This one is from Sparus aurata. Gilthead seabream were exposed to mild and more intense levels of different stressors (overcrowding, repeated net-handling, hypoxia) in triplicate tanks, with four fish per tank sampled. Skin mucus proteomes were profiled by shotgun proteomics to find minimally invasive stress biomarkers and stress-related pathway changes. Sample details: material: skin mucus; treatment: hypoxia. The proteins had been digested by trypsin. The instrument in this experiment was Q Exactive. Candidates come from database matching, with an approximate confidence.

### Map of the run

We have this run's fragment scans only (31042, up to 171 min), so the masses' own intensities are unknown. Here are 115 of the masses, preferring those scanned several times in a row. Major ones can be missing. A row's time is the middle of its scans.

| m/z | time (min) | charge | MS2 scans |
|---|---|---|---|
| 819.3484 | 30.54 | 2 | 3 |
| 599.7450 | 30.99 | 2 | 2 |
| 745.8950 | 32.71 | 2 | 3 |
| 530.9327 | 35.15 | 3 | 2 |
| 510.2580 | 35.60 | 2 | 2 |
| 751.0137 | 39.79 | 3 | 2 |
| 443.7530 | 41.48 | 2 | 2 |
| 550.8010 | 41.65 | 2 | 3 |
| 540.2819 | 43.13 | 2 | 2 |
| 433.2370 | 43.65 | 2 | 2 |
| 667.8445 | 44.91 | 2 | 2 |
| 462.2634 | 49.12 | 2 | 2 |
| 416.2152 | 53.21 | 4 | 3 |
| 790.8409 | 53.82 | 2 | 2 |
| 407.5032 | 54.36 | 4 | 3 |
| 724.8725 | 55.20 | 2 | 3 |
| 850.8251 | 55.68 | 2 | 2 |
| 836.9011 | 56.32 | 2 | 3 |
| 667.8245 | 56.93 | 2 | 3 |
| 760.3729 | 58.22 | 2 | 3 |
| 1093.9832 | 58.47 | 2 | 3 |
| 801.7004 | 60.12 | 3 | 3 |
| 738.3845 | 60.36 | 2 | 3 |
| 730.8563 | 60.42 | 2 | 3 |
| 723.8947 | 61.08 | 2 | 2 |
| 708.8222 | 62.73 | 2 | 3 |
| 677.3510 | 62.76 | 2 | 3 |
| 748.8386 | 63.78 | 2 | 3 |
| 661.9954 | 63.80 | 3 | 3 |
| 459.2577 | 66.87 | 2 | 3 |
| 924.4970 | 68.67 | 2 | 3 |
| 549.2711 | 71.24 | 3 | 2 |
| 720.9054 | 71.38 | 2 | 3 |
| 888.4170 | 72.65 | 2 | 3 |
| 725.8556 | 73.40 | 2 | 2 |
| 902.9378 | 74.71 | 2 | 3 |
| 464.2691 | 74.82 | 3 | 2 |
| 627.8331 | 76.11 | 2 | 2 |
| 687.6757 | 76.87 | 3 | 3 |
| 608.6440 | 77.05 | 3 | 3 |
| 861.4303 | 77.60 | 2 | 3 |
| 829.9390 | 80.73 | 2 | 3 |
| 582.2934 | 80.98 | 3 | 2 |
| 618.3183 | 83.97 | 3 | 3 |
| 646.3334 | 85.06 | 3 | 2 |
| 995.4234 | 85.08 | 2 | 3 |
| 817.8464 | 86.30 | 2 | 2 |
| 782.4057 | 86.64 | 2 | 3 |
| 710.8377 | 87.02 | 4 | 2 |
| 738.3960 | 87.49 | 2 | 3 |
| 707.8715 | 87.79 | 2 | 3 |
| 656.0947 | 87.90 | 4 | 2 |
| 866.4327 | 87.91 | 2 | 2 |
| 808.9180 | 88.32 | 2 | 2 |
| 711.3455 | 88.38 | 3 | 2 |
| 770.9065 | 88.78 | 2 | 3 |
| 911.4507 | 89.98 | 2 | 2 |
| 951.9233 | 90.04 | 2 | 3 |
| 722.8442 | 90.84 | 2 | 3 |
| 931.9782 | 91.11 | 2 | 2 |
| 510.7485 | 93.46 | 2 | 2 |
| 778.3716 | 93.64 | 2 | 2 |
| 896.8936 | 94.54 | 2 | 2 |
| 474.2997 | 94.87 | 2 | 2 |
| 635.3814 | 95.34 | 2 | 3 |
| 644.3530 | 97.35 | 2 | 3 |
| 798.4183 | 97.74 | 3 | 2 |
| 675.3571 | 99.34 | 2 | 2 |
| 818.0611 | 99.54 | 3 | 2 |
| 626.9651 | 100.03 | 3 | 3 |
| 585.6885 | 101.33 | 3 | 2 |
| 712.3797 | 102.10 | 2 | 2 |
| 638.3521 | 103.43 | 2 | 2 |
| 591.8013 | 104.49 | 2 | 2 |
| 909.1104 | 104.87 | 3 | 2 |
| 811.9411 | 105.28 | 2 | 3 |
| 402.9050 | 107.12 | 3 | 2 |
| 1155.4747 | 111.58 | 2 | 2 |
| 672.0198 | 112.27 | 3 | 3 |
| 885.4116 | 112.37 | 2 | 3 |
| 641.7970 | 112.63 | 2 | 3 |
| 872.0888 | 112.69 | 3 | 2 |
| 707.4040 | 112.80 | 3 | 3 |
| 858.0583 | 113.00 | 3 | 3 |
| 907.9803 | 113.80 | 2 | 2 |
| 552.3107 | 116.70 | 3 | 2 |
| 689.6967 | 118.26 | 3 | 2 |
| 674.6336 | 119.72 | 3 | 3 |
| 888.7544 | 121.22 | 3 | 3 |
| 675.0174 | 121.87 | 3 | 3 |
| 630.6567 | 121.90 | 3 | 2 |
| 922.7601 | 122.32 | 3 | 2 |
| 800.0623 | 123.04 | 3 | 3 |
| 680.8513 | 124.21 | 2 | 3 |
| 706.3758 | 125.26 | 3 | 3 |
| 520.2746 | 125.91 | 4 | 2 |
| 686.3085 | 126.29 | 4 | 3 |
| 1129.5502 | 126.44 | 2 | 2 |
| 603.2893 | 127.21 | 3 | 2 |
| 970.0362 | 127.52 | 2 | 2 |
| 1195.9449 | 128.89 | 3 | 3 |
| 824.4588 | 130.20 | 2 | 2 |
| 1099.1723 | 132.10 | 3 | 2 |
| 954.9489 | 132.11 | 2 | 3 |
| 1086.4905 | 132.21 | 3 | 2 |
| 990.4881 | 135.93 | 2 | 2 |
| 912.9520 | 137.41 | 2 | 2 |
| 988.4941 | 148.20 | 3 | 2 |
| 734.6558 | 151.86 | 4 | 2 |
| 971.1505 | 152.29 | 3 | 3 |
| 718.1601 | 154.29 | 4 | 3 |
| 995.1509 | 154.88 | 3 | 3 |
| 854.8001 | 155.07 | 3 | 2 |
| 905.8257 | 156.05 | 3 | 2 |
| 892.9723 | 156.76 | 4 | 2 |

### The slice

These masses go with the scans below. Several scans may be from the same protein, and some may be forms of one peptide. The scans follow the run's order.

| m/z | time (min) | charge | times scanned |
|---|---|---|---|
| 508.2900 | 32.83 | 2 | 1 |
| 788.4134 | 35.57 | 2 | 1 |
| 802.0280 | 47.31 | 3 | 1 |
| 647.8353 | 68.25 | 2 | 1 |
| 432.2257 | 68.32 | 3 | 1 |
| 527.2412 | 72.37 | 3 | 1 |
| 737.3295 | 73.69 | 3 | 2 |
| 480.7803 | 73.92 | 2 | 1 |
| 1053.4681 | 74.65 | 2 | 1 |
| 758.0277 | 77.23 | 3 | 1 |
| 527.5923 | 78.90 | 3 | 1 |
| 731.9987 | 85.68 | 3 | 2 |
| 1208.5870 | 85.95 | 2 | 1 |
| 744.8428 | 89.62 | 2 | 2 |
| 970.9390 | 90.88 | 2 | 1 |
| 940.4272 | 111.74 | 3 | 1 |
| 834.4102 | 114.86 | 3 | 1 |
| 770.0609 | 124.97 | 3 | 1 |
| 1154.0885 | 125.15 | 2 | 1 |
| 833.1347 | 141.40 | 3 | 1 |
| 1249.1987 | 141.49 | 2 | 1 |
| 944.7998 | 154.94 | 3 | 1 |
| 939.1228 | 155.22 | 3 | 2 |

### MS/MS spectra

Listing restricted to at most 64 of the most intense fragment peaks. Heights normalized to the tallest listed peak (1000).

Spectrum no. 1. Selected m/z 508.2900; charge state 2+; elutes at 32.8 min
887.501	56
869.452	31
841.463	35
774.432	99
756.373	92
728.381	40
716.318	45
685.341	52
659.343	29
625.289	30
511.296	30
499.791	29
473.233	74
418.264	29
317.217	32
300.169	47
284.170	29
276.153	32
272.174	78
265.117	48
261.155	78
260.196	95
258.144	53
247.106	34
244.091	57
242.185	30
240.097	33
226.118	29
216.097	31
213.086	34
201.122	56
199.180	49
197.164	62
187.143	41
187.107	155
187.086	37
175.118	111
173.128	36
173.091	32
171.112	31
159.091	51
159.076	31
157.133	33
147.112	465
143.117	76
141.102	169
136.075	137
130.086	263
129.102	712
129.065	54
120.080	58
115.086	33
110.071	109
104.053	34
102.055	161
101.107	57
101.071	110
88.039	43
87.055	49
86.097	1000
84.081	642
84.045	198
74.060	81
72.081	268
Possible sequences:
  RSPIC[+57.0215]AALK (confidence 0.90)
Protein: NAD-dependent protein deacylase sirtuin-5, mitochondrial (sirt5b, A0AAU7YGC7)
Interpreted peaks: 84.081 = imm. K-NH3, 86.097 = imm. L/I, 101.107 = imm. K, 129.102 = y1-H2O, 130.086 = y1-NH3, 147.112 = y1, 242.185 = y2-H2O, 260.196 = y2, 685.341 = b6, 728.381 = a7, 756.373 = b7, 841.463 = y8-H2O, 869.452 = b8

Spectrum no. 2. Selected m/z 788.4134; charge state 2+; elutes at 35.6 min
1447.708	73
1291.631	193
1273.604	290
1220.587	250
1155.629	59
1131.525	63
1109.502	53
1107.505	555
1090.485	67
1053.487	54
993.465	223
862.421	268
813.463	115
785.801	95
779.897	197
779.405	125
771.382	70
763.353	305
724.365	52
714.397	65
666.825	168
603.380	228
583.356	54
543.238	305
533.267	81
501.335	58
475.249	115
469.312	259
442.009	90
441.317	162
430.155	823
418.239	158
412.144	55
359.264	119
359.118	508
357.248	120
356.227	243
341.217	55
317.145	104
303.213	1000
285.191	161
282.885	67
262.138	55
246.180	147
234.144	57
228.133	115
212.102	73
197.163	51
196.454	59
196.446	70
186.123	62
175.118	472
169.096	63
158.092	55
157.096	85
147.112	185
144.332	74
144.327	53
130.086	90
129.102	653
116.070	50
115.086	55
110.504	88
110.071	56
Possible sequences:
  KGVAINMVTEDDKR (confidence 0.99)
Protein: RNA helicase (LOC115589498, A0A671XKQ0)
Interpreted peaks: 129.102 = GV-CO internal, 157.096 = GV internal, 158.092 = y1-NH3, 169.096 = b2-NH3, 175.118 = y1, 186.123 = b2, 228.133 = IN internal, 285.191 = b3, 303.213 = y2, 341.217 = GVAI internal, 356.227 = b4, 418.239 = y3, 441.317 = a5, 469.312 = b5, 533.267 = y4, 583.356 = b6, 714.397 = b7, 724.365 = y13++, 763.353 = y6, 779.405 = p-H2O++, 779.897 = p-NH3++, 813.463 = b8, 862.421 = y7, 993.465 = y8, 1090.485 = y9-NH3, 1107.505 = y9, 1220.587 = y10, 1273.604 = b12, 1291.631 = y11, 1447.708 = y13

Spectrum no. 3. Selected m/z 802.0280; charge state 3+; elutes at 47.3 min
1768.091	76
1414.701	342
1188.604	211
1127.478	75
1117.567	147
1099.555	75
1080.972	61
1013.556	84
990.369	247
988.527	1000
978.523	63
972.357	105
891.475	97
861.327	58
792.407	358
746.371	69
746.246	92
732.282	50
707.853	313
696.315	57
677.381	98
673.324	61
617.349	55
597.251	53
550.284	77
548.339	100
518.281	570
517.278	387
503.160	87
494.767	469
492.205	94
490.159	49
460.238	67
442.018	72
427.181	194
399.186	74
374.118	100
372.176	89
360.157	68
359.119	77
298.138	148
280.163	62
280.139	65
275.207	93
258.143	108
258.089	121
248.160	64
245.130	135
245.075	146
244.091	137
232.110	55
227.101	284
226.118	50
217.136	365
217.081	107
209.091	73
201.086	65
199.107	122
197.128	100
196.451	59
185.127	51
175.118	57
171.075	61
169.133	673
Possible sequences:
  LMDQDEEEPEAEPVDESSVKK (confidence 0.99)
Protein: Catenin, beta like 1 (CTNNBL1, A0A671YJV9)
Interpreted peaks: 169.133 = PV-CO internal, 197.128 = PV internal, 199.107 = EP-CO internal, 201.086 = EA internal, 209.091 = EP-H2O internal, 217.081 = ES internal, 217.136 = a2, 227.101 = EP internal, 244.091 = DQ internal, 245.075 = DE internal, 245.130 = b2, 275.207 = y2, 298.138 = PEA internal, 359.119 = DQD internal, 360.157 = b3, 374.118 = DEE internal, 427.181 = EPEA internal, 490.159 = MDQD internal, 494.767 = y9++, 503.160 = DEEE internal, 548.339 = y5, 550.284 = y10-H2O++, 677.381 = y6, 707.853 = y13++, 732.282 = b6, 792.407 = y7, 861.327 = b7, 891.475 = y8, 972.357 = b8-H2O, 988.527 = y9, 990.369 = b8, 1099.555 = y10-H2O, 1117.567 = y10, 1188.604 = y11, 1414.701 = y13

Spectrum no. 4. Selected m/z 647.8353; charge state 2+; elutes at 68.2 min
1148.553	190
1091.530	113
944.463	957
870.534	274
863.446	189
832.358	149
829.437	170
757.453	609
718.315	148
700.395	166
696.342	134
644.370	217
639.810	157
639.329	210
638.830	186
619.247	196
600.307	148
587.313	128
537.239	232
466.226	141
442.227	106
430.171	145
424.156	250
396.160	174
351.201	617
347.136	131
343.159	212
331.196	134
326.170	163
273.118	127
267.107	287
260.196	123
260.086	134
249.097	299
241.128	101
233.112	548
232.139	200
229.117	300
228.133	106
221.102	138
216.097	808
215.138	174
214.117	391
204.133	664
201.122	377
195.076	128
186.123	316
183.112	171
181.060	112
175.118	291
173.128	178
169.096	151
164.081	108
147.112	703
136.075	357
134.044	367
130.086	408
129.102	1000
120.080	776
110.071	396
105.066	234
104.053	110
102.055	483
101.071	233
Possible sequences:
  TRESILEDFGK (confidence 0.99)
Protein: Heterogeneous nuclear ribonucleoprotein R (HNRNPR, A0A671XCU2)
Interpreted peaks: 102.055 = imm. E, 120.080 = imm. F, 129.102 = y1-H2O, 130.086 = y1-NH3, 147.112 = y1, 186.123 = y2-H2O, 204.133 = y2, 241.128 = b2-NH3, 351.201 = y3, 466.226 = y4, 587.313 = b5, 638.830 = p-H2O++, 639.329 = p-H2O++ M+1, 700.395 = b6, 829.437 = b7, 944.463 = b8, 1091.530 = b9, 1148.553 = b10

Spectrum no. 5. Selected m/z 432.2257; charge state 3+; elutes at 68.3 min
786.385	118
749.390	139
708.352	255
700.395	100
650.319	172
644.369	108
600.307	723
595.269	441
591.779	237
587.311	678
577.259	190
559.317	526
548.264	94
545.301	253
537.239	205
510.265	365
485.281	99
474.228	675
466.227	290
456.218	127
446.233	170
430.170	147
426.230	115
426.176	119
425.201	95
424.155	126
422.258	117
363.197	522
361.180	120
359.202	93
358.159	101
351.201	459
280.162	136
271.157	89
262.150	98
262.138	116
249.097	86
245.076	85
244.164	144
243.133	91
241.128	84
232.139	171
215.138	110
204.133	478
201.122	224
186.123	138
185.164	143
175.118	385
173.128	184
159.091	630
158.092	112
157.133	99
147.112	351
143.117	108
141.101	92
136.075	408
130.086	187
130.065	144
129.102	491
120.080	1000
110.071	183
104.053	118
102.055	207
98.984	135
The same neutral mass as scan 4, in a different charge state and at about the same time. The peaks in common include scan 4's b5, b6, y1, y2, y3 and y4.
Possible sequences:
  TRESILEDFGK (confidence 0.99)
Protein: Heterogeneous nuclear ribonucleoprotein R (HNRNPR, A0A671XCU2)
Interpreted peaks: 102.055 = imm. E, 120.080 = imm. F, 129.102 = y1-H2O, 130.086 = y1-NH3, 147.112 = y1, 173.128 = SI-CO internal, 186.123 = y2-H2O, 201.122 = SI internal, 204.133 = y2, 215.138 = LE-CO internal, 241.128 = b2-NH3, 243.133 = LE internal, 245.076 = ED internal, 351.201 = y3, 358.159 = LED internal, 359.202 = a3, 446.233 = a4, 456.218 = b4-H2O, 466.227 = y4, 474.228 = b4, 559.317 = a5, 577.259 = y5-H2O, 587.311 = b5, 595.269 = y5, 700.395 = b6, 708.352 = y6

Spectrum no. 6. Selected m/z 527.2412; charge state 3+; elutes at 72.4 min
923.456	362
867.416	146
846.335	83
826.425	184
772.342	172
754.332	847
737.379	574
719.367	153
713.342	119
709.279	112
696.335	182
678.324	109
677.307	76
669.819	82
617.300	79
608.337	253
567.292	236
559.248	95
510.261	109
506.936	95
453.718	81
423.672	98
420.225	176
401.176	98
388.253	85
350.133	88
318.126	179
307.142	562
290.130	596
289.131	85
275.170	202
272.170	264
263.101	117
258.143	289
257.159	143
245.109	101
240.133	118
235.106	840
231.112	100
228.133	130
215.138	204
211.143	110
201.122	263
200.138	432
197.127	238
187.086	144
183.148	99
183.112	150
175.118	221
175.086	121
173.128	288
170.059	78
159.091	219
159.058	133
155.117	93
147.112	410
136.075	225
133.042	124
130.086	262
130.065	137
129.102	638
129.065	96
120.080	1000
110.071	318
Possible sequences:
  DFTVSALHGDM[+15.9949]DQK (confidence 0.90)
Protein: RNA helicase (LOC115589498, A0A671XKQ0)
Interpreted peaks: 110.071 = imm. H, 120.080 = imm. F, 129.102 = y1-H2O, 130.086 = y1-NH3, 147.112 = y1, 187.086 = y3-NH3++, 235.106 = a2, 257.159 = y2-H2O, 258.143 = y2-NH3, 263.101 = b2, 275.170 = y2, 423.672 = y7++, 559.248 = y10++, 709.279 = y6, 846.335 = y7

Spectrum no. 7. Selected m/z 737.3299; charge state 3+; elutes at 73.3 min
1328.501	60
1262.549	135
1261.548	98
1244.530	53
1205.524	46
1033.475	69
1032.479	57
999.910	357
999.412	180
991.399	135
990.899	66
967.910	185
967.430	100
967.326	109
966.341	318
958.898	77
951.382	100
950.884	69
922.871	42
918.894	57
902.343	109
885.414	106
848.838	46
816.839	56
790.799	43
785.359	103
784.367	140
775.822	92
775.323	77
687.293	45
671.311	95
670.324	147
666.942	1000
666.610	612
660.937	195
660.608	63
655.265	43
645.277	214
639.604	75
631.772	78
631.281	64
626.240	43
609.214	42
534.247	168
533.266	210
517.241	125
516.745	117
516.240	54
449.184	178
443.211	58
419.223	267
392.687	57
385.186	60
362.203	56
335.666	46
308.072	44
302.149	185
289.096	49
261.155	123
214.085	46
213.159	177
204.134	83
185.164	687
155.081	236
Possible sequences:
  VIPGFM[+15.9949]C[+57.0215]QGGDFTNHNGTGGK (confidence 0.99)
Protein: Peptidyl-prolyl cis-trans isomerase (LOC115592637, A0A671YJV0)
Interpreted peaks: 185.164 = a2, 204.134 = y2, 213.159 = b2, 261.155 = y3, 302.149 = PGF internal, 335.666 = y7++, 362.203 = y4, 392.687 = y8++, 419.223 = y5, 443.211 = y9++, 449.184 = PGFM[+15.9949] internal, 516.240 = y6-NH3, 516.745 = y10++, 533.266 = y6, 609.214 = PGFM[+15.9949]C[+57.0215] internal, 631.281 = y13++, 666.610 = y19+++, 666.942 = y19+++ M+1, 670.324 = y7, 775.323 = y15++, 775.822 = y15++ M+1, 784.367 = y8, 816.839 = y16-CH4SO++, 848.838 = y16++, 885.414 = y9, 950.884 = y18++, 951.382 = y18++ M+1, 990.899 = y19-NH3++, 991.399 = y19-NH3++ M+1, 999.412 = y19++, 999.910 = y19++ M+1, 1032.479 = y10, 1033.475 = y10 M+1, 1244.530 = y13-NH3, 1261.548 = y13, 1262.549 = y13 M+1

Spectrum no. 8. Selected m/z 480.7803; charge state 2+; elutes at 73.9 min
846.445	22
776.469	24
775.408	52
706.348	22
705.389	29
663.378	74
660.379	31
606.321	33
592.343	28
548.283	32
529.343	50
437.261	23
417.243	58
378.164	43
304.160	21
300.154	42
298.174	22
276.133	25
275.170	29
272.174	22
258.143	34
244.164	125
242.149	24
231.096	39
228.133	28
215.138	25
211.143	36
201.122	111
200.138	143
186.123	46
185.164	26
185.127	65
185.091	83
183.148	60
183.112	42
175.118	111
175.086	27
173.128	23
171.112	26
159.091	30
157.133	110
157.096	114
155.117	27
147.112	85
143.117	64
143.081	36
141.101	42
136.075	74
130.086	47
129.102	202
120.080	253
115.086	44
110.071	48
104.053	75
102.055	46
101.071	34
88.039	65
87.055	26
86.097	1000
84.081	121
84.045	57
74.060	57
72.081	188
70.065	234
Possible sequences:
  SPIAGFLQK (confidence 0.99)
Protein: Methylmalonyl-CoA epimerase, mitochondrial (MCEE, A0A671TSW0)
Interpreted peaks: 70.065 = imm. P, 84.045 = imm. Q-NH3, 84.081 = imm. K-NH3, 86.097 = imm. L/I, 101.071 = imm. Q, 120.080 = imm. F, 129.102 = y1-H2O, 130.086 = y1-NH3, 147.112 = y1, 157.096 = a2, 157.133 = IA-CO internal, 183.148 = PI-CO internal, 185.091 = b2, 185.127 = IA internal, 211.143 = PI internal, 242.149 = LQ internal, 258.143 = y2-NH3, 275.170 = y2, 276.133 = AGF internal, 298.174 = b3, 437.261 = y8++, 592.343 = y5, 663.378 = y6, 776.469 = y7

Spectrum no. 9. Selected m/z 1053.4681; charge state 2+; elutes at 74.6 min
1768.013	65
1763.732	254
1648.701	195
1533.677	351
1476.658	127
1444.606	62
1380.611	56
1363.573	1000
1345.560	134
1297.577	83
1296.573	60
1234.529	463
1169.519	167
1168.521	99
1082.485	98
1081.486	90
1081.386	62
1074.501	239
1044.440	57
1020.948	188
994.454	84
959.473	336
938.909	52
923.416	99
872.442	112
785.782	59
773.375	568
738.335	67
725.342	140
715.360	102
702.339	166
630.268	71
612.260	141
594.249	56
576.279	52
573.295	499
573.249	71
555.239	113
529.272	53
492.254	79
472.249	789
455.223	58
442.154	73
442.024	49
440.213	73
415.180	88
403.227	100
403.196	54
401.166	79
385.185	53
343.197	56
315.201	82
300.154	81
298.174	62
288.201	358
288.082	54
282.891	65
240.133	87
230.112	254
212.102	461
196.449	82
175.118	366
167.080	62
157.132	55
Possible sequences:
  GTALDDGIEC[+57.0215]DSVAETPAER (confidence 0.99)
Protein: Caspase-3 (CASP3, A0A671VEE6)
Interpreted peaks: 175.118 = y1, 212.102 = b3-H2O, 230.112 = b3, 288.082 = DDG internal, 300.154 = ALD internal, 315.201 = a4, 343.197 = b4, 401.166 = LDDG internal, 415.180 = ALDD internal, 440.213 = b5-H2O, 455.223 = y4-NH3, 472.249 = y4, 555.239 = b6-H2O, 573.249 = b6, 573.295 = y5, 612.260 = b7-H2O, 630.268 = b7, 702.339 = y6, 725.342 = b8-H2O, 773.375 = y7, 872.442 = y8, 938.909 = y17++, 959.473 = y9, 1074.501 = y10, 1234.529 = y11, 1345.560 = y12-H2O, 1363.573 = y12, 1476.658 = y13, 1533.677 = y14, 1648.701 = y15, 1763.732 = y16

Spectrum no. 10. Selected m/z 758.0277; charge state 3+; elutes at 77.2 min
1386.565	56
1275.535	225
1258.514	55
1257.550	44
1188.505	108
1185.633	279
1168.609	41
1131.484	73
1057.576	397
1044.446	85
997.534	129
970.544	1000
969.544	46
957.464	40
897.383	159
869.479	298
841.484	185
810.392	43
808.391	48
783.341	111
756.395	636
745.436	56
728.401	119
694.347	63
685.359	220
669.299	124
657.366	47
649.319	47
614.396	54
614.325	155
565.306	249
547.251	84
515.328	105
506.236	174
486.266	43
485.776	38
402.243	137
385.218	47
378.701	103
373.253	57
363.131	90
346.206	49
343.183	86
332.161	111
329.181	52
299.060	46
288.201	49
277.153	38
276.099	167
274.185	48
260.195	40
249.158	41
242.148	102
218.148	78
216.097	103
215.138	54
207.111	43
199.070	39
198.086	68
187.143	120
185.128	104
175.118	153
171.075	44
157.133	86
Possible sequences:
  SRELQAALQSGSFNNYC[+57.0215]QAK (confidence 0.99)
Protein: Protein transport protein Sec31A (SEC31B, A0A671XY19)
Interpreted peaks: 218.148 = y2, 329.181 = y3-NH3, 343.183 = b6++, 346.206 = y3, 378.701 = b7++, 486.266 = b4, 506.236 = y4, 614.325 = b5, 657.366 = a6, 669.299 = y5, 685.359 = b6, 728.401 = a7, 756.395 = b7, 783.341 = y6, 841.484 = a8, 869.479 = b8, 897.383 = y7, 969.544 = a9, 997.534 = b9, 1044.446 = y8, 1131.484 = y9, 1188.505 = y10, 1258.514 = y11-NH3, 1275.535 = y11, 1386.565 = y12-NH3
Another precursor seems to contribute: ALM[+15.9949]QSPQMVAAVVR (2+), giving 175.118 = y1, 185.128 = b2, 274.185 = y2, 332.161 = b3, 373.253 = y3, 515.328 = y5, 547.251 = b5, 614.396 = y6, 745.436 = y7, 970.544 = y9, 1057.576 = y10, 1185.633 = y11

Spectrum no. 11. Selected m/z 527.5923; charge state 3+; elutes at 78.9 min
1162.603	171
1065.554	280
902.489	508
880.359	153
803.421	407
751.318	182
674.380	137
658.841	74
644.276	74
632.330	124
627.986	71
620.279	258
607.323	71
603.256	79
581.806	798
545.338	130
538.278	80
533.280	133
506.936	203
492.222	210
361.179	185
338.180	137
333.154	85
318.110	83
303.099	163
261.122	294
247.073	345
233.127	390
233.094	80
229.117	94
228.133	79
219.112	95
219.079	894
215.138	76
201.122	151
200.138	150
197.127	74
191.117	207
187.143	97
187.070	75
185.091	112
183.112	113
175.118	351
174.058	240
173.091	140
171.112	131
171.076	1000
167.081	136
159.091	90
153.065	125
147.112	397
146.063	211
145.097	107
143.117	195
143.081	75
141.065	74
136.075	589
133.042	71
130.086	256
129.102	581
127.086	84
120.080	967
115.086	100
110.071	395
Possible sequences:
  DMATPYVEELREK (confidence 0.99)
Protein: Apolipoprotein A-IV-like (LOC115566727, A0A671WJF9)
Interpreted peaks: 129.102 = y1-H2O, 130.086 = y1-NH3, 136.075 = imm. Y, 147.112 = y1, 219.079 = a2, 247.073 = b2, 318.110 = b3, 533.280 = y8++, 545.338 = y4, 581.806 = y9++, 632.330 = y10++, 658.841 = y11-H2O++, 674.380 = y5, 803.421 = y6, 902.489 = y7, 1065.554 = y8, 1162.603 = y9

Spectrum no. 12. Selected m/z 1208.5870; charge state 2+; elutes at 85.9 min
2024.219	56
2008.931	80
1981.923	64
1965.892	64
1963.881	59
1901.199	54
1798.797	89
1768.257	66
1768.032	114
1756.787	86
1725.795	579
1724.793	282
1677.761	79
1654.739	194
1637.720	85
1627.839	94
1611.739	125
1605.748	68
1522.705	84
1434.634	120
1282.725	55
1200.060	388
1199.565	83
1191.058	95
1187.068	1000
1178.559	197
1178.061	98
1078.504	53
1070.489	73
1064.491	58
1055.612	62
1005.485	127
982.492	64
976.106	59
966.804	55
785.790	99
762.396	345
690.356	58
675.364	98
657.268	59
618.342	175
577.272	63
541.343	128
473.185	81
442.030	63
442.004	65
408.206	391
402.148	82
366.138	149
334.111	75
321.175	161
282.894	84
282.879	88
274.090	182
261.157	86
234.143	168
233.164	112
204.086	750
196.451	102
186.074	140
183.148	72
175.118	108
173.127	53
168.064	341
Possible sequences:
  IFSSFRSRPAEEMDSGPISSSK with an M+1 precursor (confidence 0.90)
Protein: Caspase-3 (CASP3, A0A671VEE6)
Interpreted peaks: 233.164 = a2, 234.143 = y2, 261.157 = b2, 321.175 = y3, 408.206 = y4, 618.342 = y6, 675.364 = y7, 762.396 = y8, 1199.565 = p-NH3++, 1200.060 = p-NH3++ M+1, 1434.634 = y14, 1677.761 = y16

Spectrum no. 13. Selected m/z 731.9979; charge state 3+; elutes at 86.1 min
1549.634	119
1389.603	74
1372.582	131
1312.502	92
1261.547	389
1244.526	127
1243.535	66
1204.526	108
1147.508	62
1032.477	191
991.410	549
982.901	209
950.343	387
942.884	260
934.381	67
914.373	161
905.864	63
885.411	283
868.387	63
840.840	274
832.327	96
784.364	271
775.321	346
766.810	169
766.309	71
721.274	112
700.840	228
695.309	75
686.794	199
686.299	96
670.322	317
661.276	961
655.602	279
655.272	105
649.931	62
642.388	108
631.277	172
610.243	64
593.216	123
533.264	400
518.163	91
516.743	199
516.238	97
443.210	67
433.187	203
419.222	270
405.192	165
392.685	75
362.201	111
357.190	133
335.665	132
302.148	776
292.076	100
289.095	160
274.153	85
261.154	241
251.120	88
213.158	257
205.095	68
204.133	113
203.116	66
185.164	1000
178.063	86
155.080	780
Compared with scan 7, the neutral mass is about 16.00 Da lighter. The peaks in common include that scan's y8++, y9, y9++, y10, y10++, y13, y13++ and y15++. Shifted by that mass, divided by the ion's charge: that scan's y16++ to 840.840, y18++ to 942.884, y19++ to 991.410, y19+++ to 661.276.
Possible sequences:
  VIPGFMC[+57.0215]QGGDFTNHNGTGGK (confidence 0.99)
Protein: Peptidyl-prolyl cis-trans isomerase (LOC115592637, A0A671YJV0)
Interpreted peaks: 155.080 = PG internal, 185.164 = a2, 204.133 = y2, 205.095 = GF internal, 213.158 = b2, 261.154 = y3, 289.095 = C[+57.0215]Q internal, 292.076 = MC[+57.0215] internal, 302.148 = PGF internal, 335.665 = y7++, 362.201 = y4, 392.685 = y8++, 419.222 = y5, 433.187 = PGFM internal, 443.210 = y9++, 516.238 = y6-NH3, 516.743 = y10++, 533.264 = y6, 593.216 = PGFMC[+57.0215] internal, 631.277 = y13++, 661.276 = y19+++, 670.322 = y7, 686.299 = y14-H2O++, 686.794 = y14-NH3++, 695.309 = y14++, 721.274 = PGFMC[+57.0215]Q internal, 766.309 = y15-H2O++, 766.810 = y15-NH3++, 775.321 = y15++, 784.364 = y8, 832.327 = y16-NH3++, 840.840 = y16++, 868.387 = y9-NH3, 885.411 = y9, 905.864 = y17-NH3++, 914.373 = y17++, 942.884 = y18++, 982.901 = y19-NH3++, 991.410 = y19++, 1032.477 = y10, 1147.508 = y11, 1204.526 = y12, 1243.535 = y13-H2O, 1244.526 = y13-NH3, 1261.547 = y13, 1372.582 = y14-NH3, 1389.603 = y14, 1549.634 = y15

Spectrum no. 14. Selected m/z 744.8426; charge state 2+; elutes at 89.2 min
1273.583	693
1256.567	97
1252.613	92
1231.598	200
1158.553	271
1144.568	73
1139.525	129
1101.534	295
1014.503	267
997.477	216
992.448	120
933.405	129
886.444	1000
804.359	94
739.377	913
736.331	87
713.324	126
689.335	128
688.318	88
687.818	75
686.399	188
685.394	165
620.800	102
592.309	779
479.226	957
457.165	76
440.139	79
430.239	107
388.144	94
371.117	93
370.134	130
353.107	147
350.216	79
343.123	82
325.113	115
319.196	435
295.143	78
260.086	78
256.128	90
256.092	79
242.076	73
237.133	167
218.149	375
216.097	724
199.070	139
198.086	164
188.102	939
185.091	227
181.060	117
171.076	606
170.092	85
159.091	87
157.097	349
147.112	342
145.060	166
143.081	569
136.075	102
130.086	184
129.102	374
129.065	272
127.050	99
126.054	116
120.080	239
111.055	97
Possible sequences:
  NTN[+0.9840]GSQFFLC[+57.0215]TAK (confidence 0.99)
Protein: Peptidyl-prolyl cis-trans isomerase (LOC115592637, A0A671YJV0)
Interpreted peaks: 120.080 = imm. F, 127.050 = GS-H2O internal, 129.102 = y1-H2O, 130.086 = y1-NH3, 145.060 = GS internal, 147.112 = y1, 188.102 = a2, 198.086 = b2-H2O, 199.070 = b2-NH3, 216.097 = b2, 218.149 = y2, 242.076 = N[+0.9840]GS-H2O internal, 260.086 = N[+0.9840]GS internal, 295.143 = FF internal, 319.196 = y3, 370.134 = b4-H2O, 371.117 = b4-NH3, 388.144 = b4, 457.165 = b5-H2O, 479.226 = y4, 592.309 = y5, 687.818 = y12++, 688.318 = y12++ M+1, 736.331 = p-NH3++, 739.377 = y6, 886.444 = y7, 992.448 = b9-H2O, 997.477 = y8-NH3, 1014.503 = y8, 1101.534 = y9, 1158.553 = y10, 1256.567 = y11-NH3, 1273.583 = y11

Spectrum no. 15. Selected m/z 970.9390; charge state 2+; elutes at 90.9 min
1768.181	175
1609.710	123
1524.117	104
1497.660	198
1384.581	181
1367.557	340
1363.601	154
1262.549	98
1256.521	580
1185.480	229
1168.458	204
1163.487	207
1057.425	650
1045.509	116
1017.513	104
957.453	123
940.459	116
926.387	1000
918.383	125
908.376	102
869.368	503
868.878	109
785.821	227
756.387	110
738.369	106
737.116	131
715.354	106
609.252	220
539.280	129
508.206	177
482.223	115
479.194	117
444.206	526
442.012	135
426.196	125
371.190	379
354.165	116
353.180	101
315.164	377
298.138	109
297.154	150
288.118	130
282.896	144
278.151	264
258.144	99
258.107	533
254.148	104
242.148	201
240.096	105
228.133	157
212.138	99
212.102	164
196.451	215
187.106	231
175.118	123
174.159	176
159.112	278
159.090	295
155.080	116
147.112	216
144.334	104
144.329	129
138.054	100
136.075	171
Possible sequences:
  SVQELQAQMGPYTDDMK (confidence 0.99)
Protein: Apolipoprotein A-IV-like (LOC115566727, A0A671WJF9)
Interpreted peaks: 136.075 = imm. Y, 147.112 = y1, 155.080 = GP internal, 159.112 = a2, 187.106 = b2, 228.133 = VQ internal, 240.096 = QE-H2O internal, 242.148 = LQ internal, 258.107 = QE internal, 278.151 = y2, 297.154 = b3-H2O, 298.138 = b3-NH3, 315.164 = b3, 353.180 = QEL-H2O internal, 371.190 = QEL internal, 426.196 = b4-H2O, 444.206 = b4, 508.206 = y4, 539.280 = b5-H2O, 609.252 = y5, 738.369 = b7-H2O, 756.387 = b7, 868.878 = y15-H2O++, 869.368 = y7, 908.376 = y8-H2O, 926.387 = y8, 1057.425 = y9, 1168.458 = y10-NH3, 1185.480 = y10, 1256.521 = y11, 1367.557 = y12-NH3, 1384.581 = y12, 1497.660 = y13

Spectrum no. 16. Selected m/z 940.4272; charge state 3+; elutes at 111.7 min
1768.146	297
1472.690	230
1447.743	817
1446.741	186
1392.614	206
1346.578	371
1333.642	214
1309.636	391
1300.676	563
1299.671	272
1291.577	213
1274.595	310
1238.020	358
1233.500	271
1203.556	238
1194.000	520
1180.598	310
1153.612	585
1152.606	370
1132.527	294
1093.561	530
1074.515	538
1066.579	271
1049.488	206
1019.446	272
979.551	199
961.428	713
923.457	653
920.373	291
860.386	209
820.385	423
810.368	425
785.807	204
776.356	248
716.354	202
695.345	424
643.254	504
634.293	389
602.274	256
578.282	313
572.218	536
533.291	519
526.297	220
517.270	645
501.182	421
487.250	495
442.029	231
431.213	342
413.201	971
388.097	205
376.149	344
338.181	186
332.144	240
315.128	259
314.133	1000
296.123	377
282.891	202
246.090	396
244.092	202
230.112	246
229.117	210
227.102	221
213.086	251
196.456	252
Possible sequences: none found

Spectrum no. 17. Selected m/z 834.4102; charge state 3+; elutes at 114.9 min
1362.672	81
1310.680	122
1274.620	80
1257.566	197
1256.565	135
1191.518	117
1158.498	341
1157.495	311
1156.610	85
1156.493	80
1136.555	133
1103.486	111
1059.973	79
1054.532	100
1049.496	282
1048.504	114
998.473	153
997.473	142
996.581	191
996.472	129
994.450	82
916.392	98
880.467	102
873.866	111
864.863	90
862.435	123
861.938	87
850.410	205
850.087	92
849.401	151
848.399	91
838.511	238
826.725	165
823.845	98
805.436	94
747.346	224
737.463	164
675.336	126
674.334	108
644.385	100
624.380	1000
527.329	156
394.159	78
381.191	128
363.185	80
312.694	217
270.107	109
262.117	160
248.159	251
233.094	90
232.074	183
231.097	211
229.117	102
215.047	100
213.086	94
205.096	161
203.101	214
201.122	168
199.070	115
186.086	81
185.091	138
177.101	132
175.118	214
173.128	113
Possible sequences:
  TEYFTHHFQGPC[+57.0215]GTTLPPALAR (confidence 0.90)
Protein: NAD-dependent protein deacylase sirtuin-5, mitochondrial (sirt5b, A0AAU7YGC7)
Interpreted peaks: 175.118 = y1, 203.101 = a2, 213.086 = b2-H2O, 231.097 = b2, 312.694 = y6++, 394.159 = b3, 527.329 = y5, 624.380 = y6, 737.463 = y7, 838.511 = y8, 861.938 = y16++, 862.435 = y16++ M+1, 873.866 = b15-H2O++, 916.392 = b7, 996.581 = y10, 1054.532 = y19++, 1156.610 = y11, 1191.518 = b9, 1310.680 = y13

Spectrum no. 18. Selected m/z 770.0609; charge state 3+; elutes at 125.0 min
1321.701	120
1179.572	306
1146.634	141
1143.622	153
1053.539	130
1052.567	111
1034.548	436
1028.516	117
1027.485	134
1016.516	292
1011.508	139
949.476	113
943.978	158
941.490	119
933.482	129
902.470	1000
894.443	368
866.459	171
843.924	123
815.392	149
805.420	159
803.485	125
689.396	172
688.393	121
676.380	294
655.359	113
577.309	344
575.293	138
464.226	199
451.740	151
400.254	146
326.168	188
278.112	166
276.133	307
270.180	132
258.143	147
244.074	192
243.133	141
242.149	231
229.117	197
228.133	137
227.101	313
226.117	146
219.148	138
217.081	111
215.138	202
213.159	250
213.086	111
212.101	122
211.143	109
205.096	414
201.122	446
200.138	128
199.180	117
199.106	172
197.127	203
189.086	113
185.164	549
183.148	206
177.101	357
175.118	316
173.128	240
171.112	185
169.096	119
Possible sequences:
  LVGGSENGTLTVYNPEVIMSAR with an M+1 precursor (confidence 0.98)
Protein: Protein transport protein Sec31A (SEC31B, A0A671XY19)
Interpreted peaks: 175.118 = y1, 185.164 = a2, 213.159 = b2, 270.180 = b3, 326.168 = PEV internal, 451.740 = y8++, 464.226 = y4, 577.309 = y5, 676.380 = y6, 805.420 = y7, 815.392 = b9, 902.470 = y8, 1011.508 = b11-H2O, 1016.516 = y9, 1179.572 = y10

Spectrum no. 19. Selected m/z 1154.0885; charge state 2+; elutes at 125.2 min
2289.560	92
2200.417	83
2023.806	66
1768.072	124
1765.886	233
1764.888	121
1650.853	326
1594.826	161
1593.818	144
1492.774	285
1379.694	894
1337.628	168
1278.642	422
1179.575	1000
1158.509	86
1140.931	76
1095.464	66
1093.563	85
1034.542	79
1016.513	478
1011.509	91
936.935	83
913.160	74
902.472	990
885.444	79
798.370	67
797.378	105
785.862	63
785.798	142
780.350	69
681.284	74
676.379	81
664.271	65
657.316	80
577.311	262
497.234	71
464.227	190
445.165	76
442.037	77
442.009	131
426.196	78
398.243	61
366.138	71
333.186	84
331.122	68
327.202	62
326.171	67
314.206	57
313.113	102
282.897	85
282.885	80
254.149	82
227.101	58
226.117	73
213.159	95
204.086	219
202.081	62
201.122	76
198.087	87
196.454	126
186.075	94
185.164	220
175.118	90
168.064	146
Possible sequences:
  LVGGSENGTLTVYNPEVIMSAR (confidence 0.99)
Protein: Protein transport protein Sec31A (SEC31B, A0A671XY19)
Interpreted peaks: 175.118 = y1, 185.164 = a2, 201.122 = TV internal, 202.081 = GGS internal, 213.159 = b2, 227.101 = PE internal, 313.113 = SEN-H2O internal, 314.206 = LTV internal, 326.171 = PEV internal, 327.202 = b4, 331.122 = SEN internal, 333.186 = y3, 464.227 = y4, 577.311 = y5, 657.316 = b7, 676.379 = y6, 797.378 = b9-H2O, 885.444 = y8-NH3, 902.472 = y8, 1011.509 = b11-H2O, 1016.513 = y9, 1179.575 = y10, 1278.642 = y11, 1379.694 = y12, 1492.774 = y13, 1593.818 = y14, 1594.826 = y14 M+1, 1650.853 = y15, 1764.888 = y16, 1765.886 = y16 M+1

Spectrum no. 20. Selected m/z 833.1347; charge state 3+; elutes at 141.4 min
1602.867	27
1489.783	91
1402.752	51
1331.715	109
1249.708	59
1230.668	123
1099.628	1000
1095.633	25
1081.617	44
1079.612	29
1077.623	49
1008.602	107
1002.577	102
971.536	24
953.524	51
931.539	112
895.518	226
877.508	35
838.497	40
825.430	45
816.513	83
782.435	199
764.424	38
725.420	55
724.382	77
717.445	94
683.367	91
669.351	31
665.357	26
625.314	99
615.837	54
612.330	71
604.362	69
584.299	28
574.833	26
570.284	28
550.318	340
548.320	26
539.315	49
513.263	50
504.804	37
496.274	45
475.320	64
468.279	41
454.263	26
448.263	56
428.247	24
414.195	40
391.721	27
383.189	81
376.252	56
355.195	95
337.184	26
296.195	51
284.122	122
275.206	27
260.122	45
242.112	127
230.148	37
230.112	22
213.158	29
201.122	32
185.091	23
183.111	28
Possible sequences:
  LGPSTQVVLLSATMPADVLEVTKK (confidence 0.99)
Protein: RNA helicase (LOC115589498, A0A671XKQ0)
Interpreted peaks: 183.111 = LS-H2O internal, 185.091 = PS internal, 201.122 = LS internal, 213.158 = VL internal, 230.112 = TQ internal, 230.148 = TK internal, 242.112 = GPS internal, 260.122 = SAT internal, 275.206 = y2, 284.122 = PAD internal, 337.184 = b4-H2O, 355.195 = b4, 376.252 = y3, 383.189 = PADV internal, 414.195 = PSTQ internal, 428.247 = TQVV internal, 475.320 = y4, 496.274 = PADVL internal, 513.263 = PSTQV internal, 550.318 = y10++, 584.299 = b6, 604.362 = y5, 612.330 = PSTQVV internal, 615.837 = y11++, 625.314 = PADVLE internal, 665.357 = b7-H2O, 683.367 = b7, 717.445 = y6, 764.424 = b8-H2O, 782.435 = b8, 816.513 = y7, 877.508 = b9-H2O, 895.518 = b9, 931.539 = y8, 1002.577 = y9, 1008.602 = b10, 1077.623 = b11-H2O, 1081.617 = y10-H2O, 1095.633 = b11, 1099.628 = y10, 1230.668 = y11, 1249.708 = b13-H2O, 1331.715 = y12, 1402.752 = y13, 1489.783 = y14, 1602.867 = y15

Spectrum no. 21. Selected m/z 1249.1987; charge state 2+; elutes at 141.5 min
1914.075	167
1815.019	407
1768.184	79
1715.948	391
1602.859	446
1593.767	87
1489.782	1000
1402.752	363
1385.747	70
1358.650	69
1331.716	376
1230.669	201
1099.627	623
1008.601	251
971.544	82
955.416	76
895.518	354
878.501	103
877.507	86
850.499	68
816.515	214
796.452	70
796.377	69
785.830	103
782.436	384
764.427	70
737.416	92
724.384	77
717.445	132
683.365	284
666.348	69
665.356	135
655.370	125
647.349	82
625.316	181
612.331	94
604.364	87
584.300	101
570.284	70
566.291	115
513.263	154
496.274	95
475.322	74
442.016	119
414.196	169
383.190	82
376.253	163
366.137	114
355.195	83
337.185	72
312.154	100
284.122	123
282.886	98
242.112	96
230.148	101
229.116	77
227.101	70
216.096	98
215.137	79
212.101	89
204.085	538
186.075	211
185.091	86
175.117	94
The same neutral mass as scan 20, in a different charge state and at about the same time. Recurring here: scan 20's y6, y7, y10, y11, y12, y13, y14 and y15.
Possible sequences:
  LGPSTQVVLLSATMPADVLEVTKK (confidence 0.99)
Protein: RNA helicase (LOC115589498, A0A671XKQ0)
Interpreted peaks: 185.091 = PS internal, 229.116 = EV internal, 230.148 = TK internal, 242.112 = GPS internal, 284.122 = PAD internal, 337.185 = b4-H2O, 355.195 = b4, 376.253 = y3, 383.190 = PADV internal, 414.196 = PSTQ internal, 475.322 = y4, 496.274 = PADVL internal, 513.263 = PSTQV internal, 566.291 = b6-H2O, 584.300 = b6, 604.364 = y5, 612.331 = PSTQVV internal, 625.316 = PADVLE internal, 655.370 = a7, 665.356 = b7-H2O, 683.365 = b7, 717.445 = y6, 764.427 = b8-H2O, 782.436 = b8, 816.515 = y7, 877.507 = b9-H2O, 895.518 = b9, 1008.601 = b10, 1099.627 = y10, 1230.669 = y11, 1331.716 = y12, 1402.752 = y13, 1489.782 = y14, 1602.859 = y15, 1715.948 = y16, 1815.019 = y17, 1914.075 = y18

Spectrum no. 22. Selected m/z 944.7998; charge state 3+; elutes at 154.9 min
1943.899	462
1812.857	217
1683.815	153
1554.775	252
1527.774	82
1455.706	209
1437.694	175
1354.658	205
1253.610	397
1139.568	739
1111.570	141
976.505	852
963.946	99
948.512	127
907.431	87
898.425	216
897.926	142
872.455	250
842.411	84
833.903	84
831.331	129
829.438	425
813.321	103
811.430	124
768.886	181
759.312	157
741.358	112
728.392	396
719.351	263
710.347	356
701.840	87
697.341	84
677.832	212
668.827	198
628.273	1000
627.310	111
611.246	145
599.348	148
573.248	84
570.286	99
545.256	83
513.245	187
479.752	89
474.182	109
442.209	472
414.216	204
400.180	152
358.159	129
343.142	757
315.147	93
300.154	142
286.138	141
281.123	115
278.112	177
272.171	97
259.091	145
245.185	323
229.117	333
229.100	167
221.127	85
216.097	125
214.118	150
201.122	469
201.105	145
Possible sequences:
  TLRDIETFYNTTVEEM[+15.9949]PMNVADLL with an M+1 precursor (confidence 0.70)
  TLRDIETFYNTTVEEMPM[+15.9949]NVADLL with an M+1 precursor (confidence 0.15)
Same sequence; the site is what is uncertain.
Protein: RNA helicase (LOC115589498, A0A671XKQ0)
Interpreted peaks (first sequence): 201.105 = PM-CO internal, 201.122 = TV internal, 214.118 = NV internal, 216.097 = NT internal, 229.100 = PM internal, 229.117 = DI internal, 245.185 = y2, 259.091 = EE internal, 278.112 = YN internal, 286.138 = VAD internal, 300.154 = ADL internal, 343.142 = PMN internal, 358.159 = DIE internal, 400.180 = NVAD internal, 442.209 = PMNV internal, 479.752 = b8-H2O++, 513.245 = PMNVA internal, 570.286 = b9++, 599.348 = b5, 627.310 = b10++, 628.273 = PMNVAD internal, 668.827 = b11-H2O++, 677.832 = b11++, 719.351 = b12-H2O++, 728.392 = b6, 768.886 = b13-H2O++, 811.430 = b7-H2O, 829.438 = b7, 833.903 = b14-NH3++, 842.411 = b14++, 872.455 = y8, 897.926 = b15-H2O++, 898.425 = b15-NH3++, 948.512 = a8, 976.505 = b8, 1111.570 = a9, 1139.568 = b9, 1253.610 = b10, 1354.658 = b11, 1437.694 = b12-H2O, 1455.706 = b12, 1554.775 = b13, 1683.815 = b14, 1812.857 = b15

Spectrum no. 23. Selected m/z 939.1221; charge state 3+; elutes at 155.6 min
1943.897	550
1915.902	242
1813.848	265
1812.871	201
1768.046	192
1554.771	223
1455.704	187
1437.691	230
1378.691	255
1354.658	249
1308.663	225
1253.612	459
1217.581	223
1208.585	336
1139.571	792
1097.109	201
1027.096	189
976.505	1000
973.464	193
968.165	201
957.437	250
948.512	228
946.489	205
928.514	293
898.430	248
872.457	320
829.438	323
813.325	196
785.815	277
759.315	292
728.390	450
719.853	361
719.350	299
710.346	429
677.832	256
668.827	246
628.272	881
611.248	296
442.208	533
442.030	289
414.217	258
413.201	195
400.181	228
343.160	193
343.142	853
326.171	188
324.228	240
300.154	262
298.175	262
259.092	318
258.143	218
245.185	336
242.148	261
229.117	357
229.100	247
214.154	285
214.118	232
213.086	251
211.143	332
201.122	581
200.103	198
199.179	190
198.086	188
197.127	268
Possible sequences:
  TLRDIETFYNTTVEEMPMNVADLL (confidence 0.90)
Protein: RNA helicase (LOC115589498, A0A671XKQ0)
Interpreted peaks: 197.127 = b2-H2O, 245.185 = y2, 300.154 = ADL internal, 343.142 = PMN internal, 400.181 = NVAD internal, 442.208 = PMNV internal, 628.272 = PMNVAD internal, 668.827 = b11-H2O++, 677.832 = b11++, 719.350 = b12-H2O++, 719.853 = b12-H2O++ M+1, 728.390 = b6, 829.438 = b7, 872.457 = y8, 948.512 = a8, 976.505 = b8, 1139.571 = b9, 1253.612 = b10, 1354.658 = b11, 1437.691 = b12-H2O, 1455.704 = b12, 1554.771 = b13, 1812.871 = b15, 1915.902 = a16, 1943.897 = b16

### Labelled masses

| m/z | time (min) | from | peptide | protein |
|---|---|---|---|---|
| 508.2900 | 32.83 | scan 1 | RSPIC[+57.0215]AALK | sirt5b |
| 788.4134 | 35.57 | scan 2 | KGVAINMVTEDDKR | RNA helicase (A0A671XKQ0) |
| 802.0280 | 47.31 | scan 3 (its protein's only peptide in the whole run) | LMDQDEEEPEAEPVDESSVKK | CTNNBL1 (rests on one peptide) |
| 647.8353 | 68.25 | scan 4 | TRESILEDFGK | HNRNPR |
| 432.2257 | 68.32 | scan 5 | TRESILEDFGK | HNRNPR |
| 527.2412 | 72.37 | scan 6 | DFTVSALHGDM[+15.9949]DQK | RNA helicase (A0A671XKQ0) |
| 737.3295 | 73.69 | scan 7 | VIPGFM[+15.9949]C[+57.0215]QGGDFTNHNGTGGK | Peptidyl-prolyl cis-trans isomerase (A0A671YJV0) |
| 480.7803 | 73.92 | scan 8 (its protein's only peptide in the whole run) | SPIAGFLQK | MCEE (rests on one peptide) |
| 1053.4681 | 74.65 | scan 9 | GTALDDGIEC[+57.0215]DSVAETPAER | CASP3 |
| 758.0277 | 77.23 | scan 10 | SRELQAALQSGSFNNYC[+57.0215]QAK | SEC31B |
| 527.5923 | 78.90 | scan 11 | DMATPYVEELREK | Apolipoprotein A-IV-like (A0A671WJF9) |
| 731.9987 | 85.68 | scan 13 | VIPGFMC[+57.0215]QGGDFTNHNGTGGK | Peptidyl-prolyl cis-trans isomerase (A0A671YJV0) |
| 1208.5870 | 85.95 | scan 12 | IFSSFRSRPAEEMDSGPISSSK with an M+1 precursor | CASP3 |
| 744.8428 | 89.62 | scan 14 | NTN[+0.9840]GSQFFLC[+57.0215]TAK | Peptidyl-prolyl cis-trans isomerase (A0A671YJV0) |
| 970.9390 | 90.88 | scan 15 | SVQELQAQMGPYTDDMK | Apolipoprotein A-IV-like (A0A671WJF9) |
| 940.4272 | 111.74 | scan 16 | unlabelled | - |
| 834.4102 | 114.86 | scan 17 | TEYFTHHFQGPC[+57.0215]GTTLPPALAR | sirt5b |
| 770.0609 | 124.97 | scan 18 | LVGGSENGTLTVYNPEVIMSAR with an M+1 precursor | SEC31B |
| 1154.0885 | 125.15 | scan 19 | LVGGSENGTLTVYNPEVIMSAR | SEC31B |
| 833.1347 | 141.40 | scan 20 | LGPSTQVVLLSATMPADVLEVTKK | RNA helicase (A0A671XKQ0) |
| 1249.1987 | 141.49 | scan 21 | LGPSTQVVLLSATMPADVLEVTKK | RNA helicase (A0A671XKQ0) |
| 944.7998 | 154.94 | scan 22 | TLRDIETFYNTTVEEM[+15.9949]PMNVADLL with an M+1 precursor (site uncertain) | RNA helicase (A0A671XKQ0) |
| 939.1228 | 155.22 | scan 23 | TLRDIETFYNTTVEEMPMNVADLL | RNA helicase (A0A671XKQ0) |

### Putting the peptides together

- Scans 1 and 17: 2 peptides of NAD-dependent protein deacylase sirtuin-5, mitochondrial (sirt5b, A0AAU7YGC7). These scans cover residues 183-191 and 288-309 of its 315 residues.
- Scans 2, 6, 20, 21, 22 and 23: 4 peptides of RNA helicase (LOC115589498, A0A671XKQ0). These scans cover residues 201-224, 294-307 and 367-404 of its 404 residues.
- Scans 7, 13 and 14: 2 peptides of Peptidyl-prolyl cis-trans isomerase (LOC115592637, A0A671YJV0). These scans cover residues 65-85 and 115-127 of its 173 residues.
- Scans 9 and 12: 2 peptides of Caspase-3 (CASP3, A0A671VEE6). These scans cover residues 22-43 and 180-199 of its 290 residues.
- Scans 10, 18 and 19: 2 peptides of Protein transport protein Sec31A (SEC31B, A0A671XY19). These scans cover residues 88-109 and 441-460 of its 1206 residues.
- Scans 11 and 15: 2 peptides of Apolipoprotein A-IV-like (LOC115566727, A0A671WJF9). These scans cover residues 170-186 and 220-232 of its 255 residues.